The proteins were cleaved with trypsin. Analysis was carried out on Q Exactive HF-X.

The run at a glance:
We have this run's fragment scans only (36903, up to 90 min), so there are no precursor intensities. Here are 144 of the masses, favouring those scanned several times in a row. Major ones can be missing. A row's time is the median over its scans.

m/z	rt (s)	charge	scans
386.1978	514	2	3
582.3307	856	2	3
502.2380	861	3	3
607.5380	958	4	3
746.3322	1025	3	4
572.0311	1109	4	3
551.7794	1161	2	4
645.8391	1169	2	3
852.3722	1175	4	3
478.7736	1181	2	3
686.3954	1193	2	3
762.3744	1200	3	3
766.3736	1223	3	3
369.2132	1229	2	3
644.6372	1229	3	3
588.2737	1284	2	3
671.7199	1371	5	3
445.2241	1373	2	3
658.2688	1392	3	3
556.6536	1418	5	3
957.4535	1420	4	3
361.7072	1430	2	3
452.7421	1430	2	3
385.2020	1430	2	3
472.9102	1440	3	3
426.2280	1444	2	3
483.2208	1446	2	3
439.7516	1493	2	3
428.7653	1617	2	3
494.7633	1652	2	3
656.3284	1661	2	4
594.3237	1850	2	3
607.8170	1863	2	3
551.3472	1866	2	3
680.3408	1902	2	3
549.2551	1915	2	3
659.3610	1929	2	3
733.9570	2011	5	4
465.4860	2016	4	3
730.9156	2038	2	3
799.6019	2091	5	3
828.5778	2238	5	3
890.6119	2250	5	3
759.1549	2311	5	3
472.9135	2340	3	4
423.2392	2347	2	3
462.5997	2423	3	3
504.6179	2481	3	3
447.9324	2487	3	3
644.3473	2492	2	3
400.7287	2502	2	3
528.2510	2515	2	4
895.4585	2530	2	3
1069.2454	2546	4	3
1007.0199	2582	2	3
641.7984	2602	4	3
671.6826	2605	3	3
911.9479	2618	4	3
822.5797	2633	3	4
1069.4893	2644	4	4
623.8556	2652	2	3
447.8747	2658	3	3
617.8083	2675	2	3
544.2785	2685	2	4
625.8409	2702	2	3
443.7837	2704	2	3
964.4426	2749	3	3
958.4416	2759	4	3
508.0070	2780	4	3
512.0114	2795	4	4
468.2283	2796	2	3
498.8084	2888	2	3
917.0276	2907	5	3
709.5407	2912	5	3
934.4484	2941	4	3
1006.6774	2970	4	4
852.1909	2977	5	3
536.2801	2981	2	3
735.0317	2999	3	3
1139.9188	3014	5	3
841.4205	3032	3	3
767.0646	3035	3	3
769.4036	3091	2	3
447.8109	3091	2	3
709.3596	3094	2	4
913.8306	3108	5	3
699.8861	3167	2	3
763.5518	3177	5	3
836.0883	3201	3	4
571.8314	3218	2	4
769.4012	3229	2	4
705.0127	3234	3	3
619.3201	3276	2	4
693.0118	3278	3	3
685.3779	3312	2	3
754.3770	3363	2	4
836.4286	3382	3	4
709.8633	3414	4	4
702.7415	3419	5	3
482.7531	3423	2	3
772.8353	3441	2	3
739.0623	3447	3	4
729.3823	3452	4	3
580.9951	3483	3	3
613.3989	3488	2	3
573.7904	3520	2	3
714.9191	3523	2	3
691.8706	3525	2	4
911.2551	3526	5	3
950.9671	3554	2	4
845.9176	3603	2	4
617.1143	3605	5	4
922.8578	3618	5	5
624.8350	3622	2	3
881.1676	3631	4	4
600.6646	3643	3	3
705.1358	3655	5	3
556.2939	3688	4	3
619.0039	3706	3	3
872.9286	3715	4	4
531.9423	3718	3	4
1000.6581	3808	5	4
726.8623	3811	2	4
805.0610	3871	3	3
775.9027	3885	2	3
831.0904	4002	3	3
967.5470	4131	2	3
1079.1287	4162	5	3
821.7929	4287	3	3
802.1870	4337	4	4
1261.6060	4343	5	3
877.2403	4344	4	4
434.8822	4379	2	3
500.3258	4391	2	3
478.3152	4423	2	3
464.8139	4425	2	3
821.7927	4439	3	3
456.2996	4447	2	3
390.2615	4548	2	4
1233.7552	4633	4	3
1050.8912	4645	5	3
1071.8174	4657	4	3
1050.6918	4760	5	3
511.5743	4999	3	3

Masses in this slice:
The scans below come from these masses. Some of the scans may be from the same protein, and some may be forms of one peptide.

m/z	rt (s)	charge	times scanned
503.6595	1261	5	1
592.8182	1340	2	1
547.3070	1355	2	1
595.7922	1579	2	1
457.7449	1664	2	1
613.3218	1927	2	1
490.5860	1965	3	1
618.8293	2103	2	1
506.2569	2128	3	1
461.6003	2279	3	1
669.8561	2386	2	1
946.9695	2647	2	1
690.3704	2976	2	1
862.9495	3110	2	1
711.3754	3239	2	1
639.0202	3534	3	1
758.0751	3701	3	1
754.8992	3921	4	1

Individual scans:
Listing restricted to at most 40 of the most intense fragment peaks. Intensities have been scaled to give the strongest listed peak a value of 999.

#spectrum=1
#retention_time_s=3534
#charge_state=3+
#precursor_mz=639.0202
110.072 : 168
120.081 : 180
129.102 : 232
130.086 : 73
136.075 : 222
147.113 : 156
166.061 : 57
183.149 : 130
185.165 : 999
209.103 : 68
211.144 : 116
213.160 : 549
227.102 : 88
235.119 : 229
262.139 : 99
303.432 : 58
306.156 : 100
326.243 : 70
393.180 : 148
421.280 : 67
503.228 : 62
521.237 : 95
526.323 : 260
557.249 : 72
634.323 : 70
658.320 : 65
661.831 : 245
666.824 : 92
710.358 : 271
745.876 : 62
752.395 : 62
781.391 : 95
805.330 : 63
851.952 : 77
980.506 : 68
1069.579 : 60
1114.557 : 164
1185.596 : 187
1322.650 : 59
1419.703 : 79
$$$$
Interpreted peaks: 147.113 (y1 +K); 262.139 (y2 +D); 393.180 (y3 +M); 521.237 (y4 +Q); 634.323 (y5 +I); 781.391 (y6 +F); 1114.557 (y9 +GYI); 1185.596 (y10 +A); 1322.650 (y11 +H); 661.831 (y11(2+)); 1419.703 (y12 +P); 710.358 (y12(2+)); 745.876 (y13(2+) +A); 851.952 (y15(2+) +LV); 213.160 (b2 +LV); 326.243 (b3 +L); 129.102 (y1-18); 130.086 (y1-17); 503.228 (y4-18); 185.165 (a2); 209.103 (int(HA)); 235.119 (int(PH)); 306.156 (int(APH)); 110.072 (H immonium); 120.081 (F immonium); 136.075 (Y immonium)
Candidate: LVLVAPHAGYIFIQMDK
Estimated confidence: 99%
Could also be: n/a

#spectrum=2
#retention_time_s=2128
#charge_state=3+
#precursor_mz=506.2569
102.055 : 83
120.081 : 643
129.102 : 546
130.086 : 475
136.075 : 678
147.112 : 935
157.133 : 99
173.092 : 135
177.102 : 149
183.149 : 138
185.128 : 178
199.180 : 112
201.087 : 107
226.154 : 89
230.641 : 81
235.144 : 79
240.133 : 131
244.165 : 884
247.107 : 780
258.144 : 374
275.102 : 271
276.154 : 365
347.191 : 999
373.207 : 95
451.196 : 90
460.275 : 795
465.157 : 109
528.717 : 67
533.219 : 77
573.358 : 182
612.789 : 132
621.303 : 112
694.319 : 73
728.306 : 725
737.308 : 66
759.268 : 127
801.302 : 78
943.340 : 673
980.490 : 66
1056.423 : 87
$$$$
Interpreted peaks: 147.112 (y1 +K); 276.154 (y2 +E); 373.207 (y3 +P); 980.490 (y8); 621.303 (b10(2+)); 129.102 (y1-18); 130.086 (y1-17); 258.144 (y2-18); 612.789 (b10-17(2+)); 102.055 (E immonium); 136.075 (Y immonium)
Candidate: YPIYGVQWHPEK
Estimated confidence: 90%
Could also be: n/a

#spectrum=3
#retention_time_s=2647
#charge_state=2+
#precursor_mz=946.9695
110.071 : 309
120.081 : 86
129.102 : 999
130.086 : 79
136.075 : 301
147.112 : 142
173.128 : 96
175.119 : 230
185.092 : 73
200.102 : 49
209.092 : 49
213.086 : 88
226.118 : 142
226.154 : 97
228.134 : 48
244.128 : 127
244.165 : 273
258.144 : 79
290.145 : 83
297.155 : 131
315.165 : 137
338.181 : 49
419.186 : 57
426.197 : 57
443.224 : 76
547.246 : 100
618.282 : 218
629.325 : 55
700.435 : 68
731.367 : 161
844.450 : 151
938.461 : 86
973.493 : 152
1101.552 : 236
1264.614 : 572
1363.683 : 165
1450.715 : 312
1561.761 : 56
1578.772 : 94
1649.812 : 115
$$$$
Interpreted peaks: 175.119 (y1 +R); 290.145 (y2 +D); 419.186 (y3 +E); 547.246 (y4 +Q); 618.282 (y5 +A); 731.367 (y6 +L); 844.450 (y7 +L); 973.493 (y8 +E); 1101.552 (y9 +Q); 1264.614 (y10 +Y); 1363.683 (y11 +V); 1450.715 (y12 +S); 1578.772 (y13 +Q); 1649.812 (y14 +A); 244.128 (b2 +DK); 315.165 (b3 +A); 443.224 (b4 +Q); 629.325 (b6 +SV); 226.118 (b2-18); 297.155 (b3-18); 426.197 (b4-17); 938.461 (parent-17(2+)); 200.102 (int(AQ)); 136.075 (Y immonium)
Candidate: DKAQSVYQELLAQEDR
Estimated confidence: 99%
Could also be: n/a

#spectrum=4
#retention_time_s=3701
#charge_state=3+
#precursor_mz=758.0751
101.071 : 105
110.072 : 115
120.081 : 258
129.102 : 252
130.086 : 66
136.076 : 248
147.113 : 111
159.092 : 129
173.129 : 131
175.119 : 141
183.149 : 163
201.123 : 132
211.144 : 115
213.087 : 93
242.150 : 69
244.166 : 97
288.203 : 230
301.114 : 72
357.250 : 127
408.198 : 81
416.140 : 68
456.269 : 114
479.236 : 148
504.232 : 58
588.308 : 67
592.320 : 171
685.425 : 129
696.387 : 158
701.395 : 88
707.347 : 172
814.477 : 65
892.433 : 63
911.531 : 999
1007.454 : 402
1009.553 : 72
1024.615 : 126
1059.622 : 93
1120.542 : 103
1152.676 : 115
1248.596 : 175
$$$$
Interpreted peaks: 175.119 (y1 +R); 288.203 (y2 +L); 588.308 (y5 +QGD); 701.395 (y6 +L); 814.477 (y7 +L); 911.531 (y8 +P); 456.269 (y8(2+)); 1024.615 (y9 +I); 1152.676 (y10 +Q); 408.198 (b5); 479.236 (b6 +A); 592.320 (b7 +L); 707.347 (b8 +D); 892.433 (b10 +GQ); 1007.454 (b11 +D); 504.232 (b11(2+)); 1120.542 (b12 +I); 1248.596 (b13 +Q); 183.149 (int(IP-28)); 211.144 (int(IP)); 242.150 (int(IQ)); 301.114 (int(DGQ)); 416.140 (int(DGQD)); 101.071 (Q immonium); 110.072 (H immonium)
Candidate: HGGGVALDGQDIQIPLLQGDLR
Estimated confidence: 99%
Could also be: n/a

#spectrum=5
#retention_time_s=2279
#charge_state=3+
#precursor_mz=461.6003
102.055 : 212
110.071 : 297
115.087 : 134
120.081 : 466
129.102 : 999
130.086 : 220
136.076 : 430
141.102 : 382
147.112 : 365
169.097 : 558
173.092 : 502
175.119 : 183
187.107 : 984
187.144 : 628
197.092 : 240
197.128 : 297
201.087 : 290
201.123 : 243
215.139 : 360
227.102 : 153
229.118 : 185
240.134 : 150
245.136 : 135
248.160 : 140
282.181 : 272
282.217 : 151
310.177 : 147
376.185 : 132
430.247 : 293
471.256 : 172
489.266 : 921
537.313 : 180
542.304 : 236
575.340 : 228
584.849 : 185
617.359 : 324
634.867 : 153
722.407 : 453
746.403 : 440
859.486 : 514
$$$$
Interpreted peaks: 147.112 (y1 +K); 489.266 (y5); 245.136 (y5(2+)); 617.359 (y6 +K); 746.403 (y7 +E); 859.486 (y8 +I); 430.247 (y8(2+)); 537.313 (y10(2+) +TI); 197.092 (b2 +D[Dehydrated]V); 310.177 (b3 +L); 129.102 (y1-18); 130.086 (y1-17); 471.256 (y5-18); 584.849 (y11-18(2+)); 169.097 (a2); 282.181 (a3); 187.144 (int(LT-28)); 197.128 (int(LT-18)); 215.139 (int(LT)); 102.055 (E immonium)
Candidate: D[Dehydrated]VLTIIEKPTGSK
Estimated confidence: 85%
Could also be: something unlisted [15%]

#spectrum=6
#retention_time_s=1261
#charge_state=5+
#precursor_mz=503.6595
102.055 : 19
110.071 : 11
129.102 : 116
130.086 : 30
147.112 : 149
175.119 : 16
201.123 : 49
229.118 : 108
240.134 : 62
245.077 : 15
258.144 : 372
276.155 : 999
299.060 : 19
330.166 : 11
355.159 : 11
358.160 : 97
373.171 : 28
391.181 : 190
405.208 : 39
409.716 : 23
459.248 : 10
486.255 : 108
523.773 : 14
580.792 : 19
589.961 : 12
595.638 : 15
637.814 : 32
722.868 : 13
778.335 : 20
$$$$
Interpreted peaks: 175.119 (y1 +R); 405.208 (y3 +TE); 409.716 (b8(2+)); 459.248 (b9(2+) +V); 523.773 (b10(2+) +E); 580.792 (b12(2+) +GG); 637.814 (b13(2+) +N); 722.868 (b15(2+) +VA); 595.638 (b18(3+) +KPD); 102.055 (E immonium); 110.071 (H immonium)
Candidate: RAPELGHGVEGGNVAKPDPEVTER
Estimated confidence: 90%
Could also be: n/a

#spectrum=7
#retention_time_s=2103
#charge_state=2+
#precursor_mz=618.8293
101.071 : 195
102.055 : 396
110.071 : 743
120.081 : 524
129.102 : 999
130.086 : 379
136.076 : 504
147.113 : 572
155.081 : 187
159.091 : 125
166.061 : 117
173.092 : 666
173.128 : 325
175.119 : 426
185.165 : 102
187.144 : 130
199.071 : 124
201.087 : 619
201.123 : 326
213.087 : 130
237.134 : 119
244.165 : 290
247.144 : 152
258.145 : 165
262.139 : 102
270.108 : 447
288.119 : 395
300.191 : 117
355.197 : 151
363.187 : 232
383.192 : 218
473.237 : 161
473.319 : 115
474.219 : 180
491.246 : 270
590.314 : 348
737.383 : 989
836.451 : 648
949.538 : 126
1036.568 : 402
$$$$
Interpreted peaks: 147.113 (y1 +K); 262.139 (y2 +D); 363.187 (y3 +T); 491.246 (y4 +Q); 590.314 (y5 +V); 737.383 (y6 +F); 836.451 (y7 +V); 949.538 (y8 +L); 1036.568 (y9 +S); 201.087 (b2 +AE); 288.119 (b3 +S); 129.102 (y1-18); 130.086 (y1-17); 473.237 (y4-18); 474.219 (y4-17); 270.108 (b3-18); 383.192 (b4-18); 173.092 (a2); 173.128 (int(SL-28)); 201.123 (int(SL)); 247.144 (int(VF)); 300.191 (int(SLV)); 101.071 (Q immonium); 102.055 (E immonium); 120.081 (F immonium)
Candidate: AESLVFVQTDK
Estimated confidence: 99%
Could also be: n/a

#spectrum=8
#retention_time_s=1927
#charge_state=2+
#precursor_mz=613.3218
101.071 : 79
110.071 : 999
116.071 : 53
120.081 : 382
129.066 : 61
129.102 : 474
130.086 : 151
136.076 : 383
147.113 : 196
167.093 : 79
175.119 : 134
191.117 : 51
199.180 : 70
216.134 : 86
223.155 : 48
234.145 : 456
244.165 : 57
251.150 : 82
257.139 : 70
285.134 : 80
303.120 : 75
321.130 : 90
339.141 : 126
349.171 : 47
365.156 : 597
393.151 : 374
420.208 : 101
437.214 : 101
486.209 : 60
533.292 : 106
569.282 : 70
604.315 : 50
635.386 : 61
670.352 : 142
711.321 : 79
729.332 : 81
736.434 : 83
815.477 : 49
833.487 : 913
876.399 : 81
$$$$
Interpreted peaks: 175.119 (y1 +R); 635.386 (y5); 736.434 (y6 +T); 833.487 (y7 +P); 393.151 (b4); 815.477 (y7-18); 365.156 (a4); 604.315 (parent-18(2+)); 101.071 (Q immonium); 110.071 (H immonium); 120.081 (F immonium)
Candidate: [Gln->pyro-Glu]-QSGHPTFLVTR
Estimated confidence: 90%
Could also be: n/a

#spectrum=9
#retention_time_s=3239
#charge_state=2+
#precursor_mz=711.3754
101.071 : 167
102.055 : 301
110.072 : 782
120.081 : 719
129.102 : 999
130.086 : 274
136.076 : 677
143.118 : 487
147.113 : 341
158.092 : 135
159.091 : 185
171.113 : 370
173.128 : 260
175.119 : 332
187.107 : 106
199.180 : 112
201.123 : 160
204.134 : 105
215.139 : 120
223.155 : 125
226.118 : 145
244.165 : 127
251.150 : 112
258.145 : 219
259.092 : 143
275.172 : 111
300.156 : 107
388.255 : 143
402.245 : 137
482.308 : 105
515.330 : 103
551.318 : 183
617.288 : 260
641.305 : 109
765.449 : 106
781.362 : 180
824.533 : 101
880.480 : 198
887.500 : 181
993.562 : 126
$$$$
Interpreted peaks: 147.113 (y1 +K); 275.172 (y2 +Q); 388.255 (y3 +L); 551.318 (y4 +Y); 765.449 (y6 +TL); 880.480 (y7 +D); 993.562 (y8 +L); 171.113 (b2 +GL); 300.156 (b3 +E); 129.102 (y1-18); 130.086 (y1-17); 258.145 (y2-17); 143.118 (a2); 101.071 (Q immonium); 102.055 (E immonium); 136.076 (Y immonium)
Candidate: GLEELDTLYLQK
Estimated confidence: 99%
Could also be: n/a

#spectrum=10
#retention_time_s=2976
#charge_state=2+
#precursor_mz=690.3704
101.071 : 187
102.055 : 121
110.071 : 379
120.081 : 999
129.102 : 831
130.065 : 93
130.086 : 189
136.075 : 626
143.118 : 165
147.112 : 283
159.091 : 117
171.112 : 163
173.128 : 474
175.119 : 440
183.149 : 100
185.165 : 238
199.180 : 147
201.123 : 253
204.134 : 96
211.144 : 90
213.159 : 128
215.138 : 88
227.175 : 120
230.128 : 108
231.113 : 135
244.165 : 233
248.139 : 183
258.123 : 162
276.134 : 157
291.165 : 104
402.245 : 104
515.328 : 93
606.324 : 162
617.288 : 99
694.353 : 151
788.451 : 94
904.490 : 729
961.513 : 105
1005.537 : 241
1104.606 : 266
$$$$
Interpreted peaks: 175.119 (y1 +R); 694.353 (y6); 904.490 (y8 +PL); 1005.537 (y9 +T); 1104.606 (y10 +V); 276.134 (b2 +QF); 258.123 (b2-18); 101.071 (a1); 248.139 (a2); 120.081 (F immonium)
Candidate: QFVTPLTSMTVR
Estimated confidence: 90%
Could also be: n/a

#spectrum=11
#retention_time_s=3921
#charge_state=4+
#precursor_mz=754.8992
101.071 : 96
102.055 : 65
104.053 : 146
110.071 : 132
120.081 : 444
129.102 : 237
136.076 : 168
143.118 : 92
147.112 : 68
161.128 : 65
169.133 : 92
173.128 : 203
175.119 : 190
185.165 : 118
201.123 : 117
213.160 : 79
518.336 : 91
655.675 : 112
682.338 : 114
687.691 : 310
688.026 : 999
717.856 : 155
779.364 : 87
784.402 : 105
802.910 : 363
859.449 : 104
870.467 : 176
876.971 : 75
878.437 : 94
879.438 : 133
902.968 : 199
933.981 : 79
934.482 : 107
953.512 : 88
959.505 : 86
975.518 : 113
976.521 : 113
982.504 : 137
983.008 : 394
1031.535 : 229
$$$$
Interpreted peaks: 175.119 (y1 +R); 953.512 (y8); 682.338 (y12(2+)); 717.856 (y13(2+) +A); 802.910 (y15(2+) +GL); 859.449 (y16(2+) +L); 902.968 (y17(2+) +S); 959.505 (y18(2+) +L); 879.438 (y26(3+)); 101.071 (Q immonium); 102.055 (E immonium); 104.053 (M immonium); 110.071 (H immonium)
Candidate: LAPVGVSAAMAMLSLGLAGDTHQEVHTALR
Estimated confidence: 90%
Could also be: n/a

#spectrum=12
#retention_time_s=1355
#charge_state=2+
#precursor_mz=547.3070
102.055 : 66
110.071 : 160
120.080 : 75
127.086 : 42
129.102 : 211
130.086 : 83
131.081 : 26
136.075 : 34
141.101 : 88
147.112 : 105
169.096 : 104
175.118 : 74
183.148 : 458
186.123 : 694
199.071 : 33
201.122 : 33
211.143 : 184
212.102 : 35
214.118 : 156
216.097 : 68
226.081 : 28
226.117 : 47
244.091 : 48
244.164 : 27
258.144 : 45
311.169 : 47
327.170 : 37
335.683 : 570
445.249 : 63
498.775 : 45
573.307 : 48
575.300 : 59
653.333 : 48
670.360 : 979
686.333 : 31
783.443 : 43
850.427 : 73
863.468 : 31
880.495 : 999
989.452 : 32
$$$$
Interpreted peaks: 175.118 (y1 +R); 445.249 (y4 +AQA); 573.307 (y5 +Q); 670.360 (y6 +P); 335.683 (y6(2+)); 783.443 (y7 +I); 880.495 (y8 +P); 214.118 (b2 +NV); 311.169 (b3 +P); 653.333 (y6-17); 327.170 (y6-17(2+)); 863.468 (y8-17); 186.123 (a2); 183.148 (int(PI-28)); 211.143 (int(PI)); 226.117 (int(PQ))
Candidate: NVPIPQAQAR
Estimated confidence: 99%
Could also be: n/a

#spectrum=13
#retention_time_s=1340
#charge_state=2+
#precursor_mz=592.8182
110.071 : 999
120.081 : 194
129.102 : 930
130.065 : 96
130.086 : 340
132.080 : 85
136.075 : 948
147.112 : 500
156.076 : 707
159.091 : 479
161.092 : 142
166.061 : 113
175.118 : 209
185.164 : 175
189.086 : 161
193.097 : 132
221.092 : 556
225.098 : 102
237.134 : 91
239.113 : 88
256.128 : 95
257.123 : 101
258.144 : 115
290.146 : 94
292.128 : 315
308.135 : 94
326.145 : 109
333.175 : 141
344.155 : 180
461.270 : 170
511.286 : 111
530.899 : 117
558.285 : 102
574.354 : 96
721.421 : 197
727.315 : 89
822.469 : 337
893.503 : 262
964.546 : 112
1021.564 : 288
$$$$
Interpreted peaks: 147.112 (y1 +K); 333.175 (y3 +GE); 461.270 (y4 +K); 574.354 (y5 +I); 721.421 (y6 +F); 822.469 (y7 +T); 893.503 (y8 +A); 964.546 (y9 +A); 1021.564 (y10 +G); 511.286 (y10(2+)); 221.092 (b2 +YG); 292.128 (b3 +A); 129.102 (y1-18); 130.086 (y1-17); 258.144 (y2-18); 193.097 (a2); 120.081 (F immonium); 136.075 (Y immonium)
Candidate: YGAATFIKGEK
Estimated confidence: 99%
Could also be: n/a

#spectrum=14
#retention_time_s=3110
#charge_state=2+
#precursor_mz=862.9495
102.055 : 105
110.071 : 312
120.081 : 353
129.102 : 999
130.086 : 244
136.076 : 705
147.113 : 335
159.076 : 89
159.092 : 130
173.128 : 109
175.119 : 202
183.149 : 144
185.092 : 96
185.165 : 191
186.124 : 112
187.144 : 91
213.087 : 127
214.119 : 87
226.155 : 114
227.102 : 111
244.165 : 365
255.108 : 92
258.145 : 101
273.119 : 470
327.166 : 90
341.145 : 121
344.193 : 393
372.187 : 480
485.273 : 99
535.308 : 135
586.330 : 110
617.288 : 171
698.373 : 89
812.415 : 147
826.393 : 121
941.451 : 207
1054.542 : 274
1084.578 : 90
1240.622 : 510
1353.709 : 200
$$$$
Interpreted peaks: 147.113 (y1 +K); 535.308 (y5); 698.373 (y6 +Y); 812.415 (y7 +N); 941.451 (y8 +E); 1054.542 (y9 +L); 1240.622 (y10 +W); 1353.709 (y11 +I); 159.076 (b2 +AS); 273.119 (b3 +N); 372.187 (b4 +V); 485.273 (b5 +I); 129.102 (y1-18); 130.086 (y1-17); 255.108 (b3-18); 344.193 (a4); 186.124 (int(NV-28)); 214.119 (int(NV)); 102.055 (E immonium); 136.076 (Y immonium); 159.092 (W immonium)
Candidate: ASNVIWLENYSTTVK
Estimated confidence: 99%
Could also be: n/a

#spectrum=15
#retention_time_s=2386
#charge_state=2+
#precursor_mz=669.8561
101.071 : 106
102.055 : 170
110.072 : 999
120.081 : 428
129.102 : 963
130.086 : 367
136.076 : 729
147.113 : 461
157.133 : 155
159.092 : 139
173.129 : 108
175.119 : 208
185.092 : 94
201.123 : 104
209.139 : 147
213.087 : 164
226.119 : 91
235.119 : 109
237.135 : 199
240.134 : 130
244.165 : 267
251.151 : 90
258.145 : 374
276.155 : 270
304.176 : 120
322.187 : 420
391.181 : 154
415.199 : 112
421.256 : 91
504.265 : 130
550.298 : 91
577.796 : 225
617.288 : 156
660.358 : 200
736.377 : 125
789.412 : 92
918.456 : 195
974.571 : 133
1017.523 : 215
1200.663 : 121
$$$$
Interpreted peaks: 147.113 (y1 +K); 276.155 (y2 +E); 391.181 (y3 +D); 504.265 (y4 +I); 789.412 (y6 +WV); 918.456 (y7 +E); 1017.523 (y8 +V); 577.796 (y9(2+) +H); 322.187 (b3 +ALH); 421.256 (b4 +V); 550.298 (b5 +E); 736.377 (b6 +W); 129.102 (y1-18); 130.086 (y1-17); 258.145 (y2-18); 304.176 (b3-18); 157.133 (a2); 209.139 (int(HV-28)); 237.135 (int(HV)); 251.151 (int(LH)); 415.199 (int(VEW)); 102.055 (E immonium); 110.072 (H immonium); 159.092 (W immonium)
Candidate: ALHVEWVIDEK
Estimated confidence: 99%
Could also be: n/a

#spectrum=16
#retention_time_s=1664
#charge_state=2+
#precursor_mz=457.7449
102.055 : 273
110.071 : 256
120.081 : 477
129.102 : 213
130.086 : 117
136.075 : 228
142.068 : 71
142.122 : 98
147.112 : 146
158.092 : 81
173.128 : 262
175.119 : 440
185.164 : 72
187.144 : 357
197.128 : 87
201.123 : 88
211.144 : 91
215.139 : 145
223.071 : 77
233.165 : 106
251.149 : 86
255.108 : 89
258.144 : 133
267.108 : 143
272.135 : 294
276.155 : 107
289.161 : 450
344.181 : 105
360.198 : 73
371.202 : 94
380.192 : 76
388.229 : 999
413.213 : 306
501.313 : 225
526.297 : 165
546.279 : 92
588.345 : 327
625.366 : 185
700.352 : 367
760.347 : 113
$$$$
Interpreted peaks: 175.119 (y1 +R); 360.198 (y3 +GQ); 546.279 (y4 +W); 700.352 (y6 +GP); 215.139 (b2 +TL); 158.092 (y1-17); 197.128 (b2-18); 187.144 (a2)
Candidate: TLGPWGQR
Estimated confidence: 98%
Could also be: n/a

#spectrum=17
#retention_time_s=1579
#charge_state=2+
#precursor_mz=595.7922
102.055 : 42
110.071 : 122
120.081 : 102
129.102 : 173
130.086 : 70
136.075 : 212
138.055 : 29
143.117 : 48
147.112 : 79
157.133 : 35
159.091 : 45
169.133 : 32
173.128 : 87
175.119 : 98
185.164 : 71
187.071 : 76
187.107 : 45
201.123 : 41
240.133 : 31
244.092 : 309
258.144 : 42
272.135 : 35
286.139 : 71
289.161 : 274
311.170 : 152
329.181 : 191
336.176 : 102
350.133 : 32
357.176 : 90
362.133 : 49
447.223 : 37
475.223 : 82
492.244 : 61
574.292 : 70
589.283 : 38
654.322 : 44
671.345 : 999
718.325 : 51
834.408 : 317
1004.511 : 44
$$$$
Interpreted peaks: 175.119 (y1 +R); 289.161 (y2 +N); 475.223 (y4 +AD); 574.292 (y5 +V); 671.345 (y6 +P); 336.176 (y6(2+)); 834.408 (y7 +Y); 1004.511 (y9 +GL); 187.071 (b2 +AD); 244.092 (b3 +G); 357.176 (b4 +L); 272.135 (y2-17); 654.322 (y6-17); 329.181 (a4); 286.139 (int(DGL)); 136.075 (Y immonium)
Candidate: ADGLYPVADNR
Estimated confidence: 99%
Could also be: n/a

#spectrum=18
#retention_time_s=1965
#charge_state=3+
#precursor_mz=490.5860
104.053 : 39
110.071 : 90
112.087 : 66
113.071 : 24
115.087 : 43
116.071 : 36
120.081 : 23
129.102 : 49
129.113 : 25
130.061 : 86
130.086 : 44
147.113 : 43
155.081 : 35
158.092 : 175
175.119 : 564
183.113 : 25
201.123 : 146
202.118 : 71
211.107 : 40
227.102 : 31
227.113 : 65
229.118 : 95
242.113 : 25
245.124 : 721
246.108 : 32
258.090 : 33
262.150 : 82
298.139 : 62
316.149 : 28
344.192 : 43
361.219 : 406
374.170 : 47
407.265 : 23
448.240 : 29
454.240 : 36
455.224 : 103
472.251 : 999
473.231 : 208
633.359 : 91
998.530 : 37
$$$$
Interpreted peaks: 147.113 (y1 +K); 407.265 (y3 +FL); 633.359 (y5 +PE); 998.530 (y8 +VEH); 155.081 (b2 +PG); 242.113 (b3 +S); 129.102 (y1-18); 130.086 (y1-17); 104.053 (M immonium); 110.071 (H immonium); 120.081 (F immonium)
Candidate: PGSMVVEHPEFLK
Estimated confidence: 80%
Could also be: something unlisted [20%]

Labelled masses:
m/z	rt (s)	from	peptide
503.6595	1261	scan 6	RAPELGHGVEGGNVAKPDPEVTER
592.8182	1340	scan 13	YGAATFIKGEK
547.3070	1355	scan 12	NVPIPQAQAR
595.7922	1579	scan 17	ADGLYPVADNR
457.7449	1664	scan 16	TLGPWGQR
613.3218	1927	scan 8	[Gln->pyro-Glu]-QSGHPTFLVTR
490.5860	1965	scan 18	PGSMVVEHPEFLK (uncertain)
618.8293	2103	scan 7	AESLVFVQTDK
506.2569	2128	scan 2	YPIYGVQWHPEK
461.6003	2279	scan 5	D[Dehydrated]VLTIIEKPTGSK
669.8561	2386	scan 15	ALHVEWVIDEK
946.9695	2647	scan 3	DKAQSVYQELLAQEDR
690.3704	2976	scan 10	QFVTPLTSMTVR
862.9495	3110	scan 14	ASNVIWLENYSTTVK
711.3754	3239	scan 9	GLEELDTLYLQK
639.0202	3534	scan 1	LVLVAPHAGYIFIQMDK
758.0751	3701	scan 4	HGGGVALDGQDIQIPLLQGDLR
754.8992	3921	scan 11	LAPVGVSAAMAMLSLGLAGDTHQEVHTALR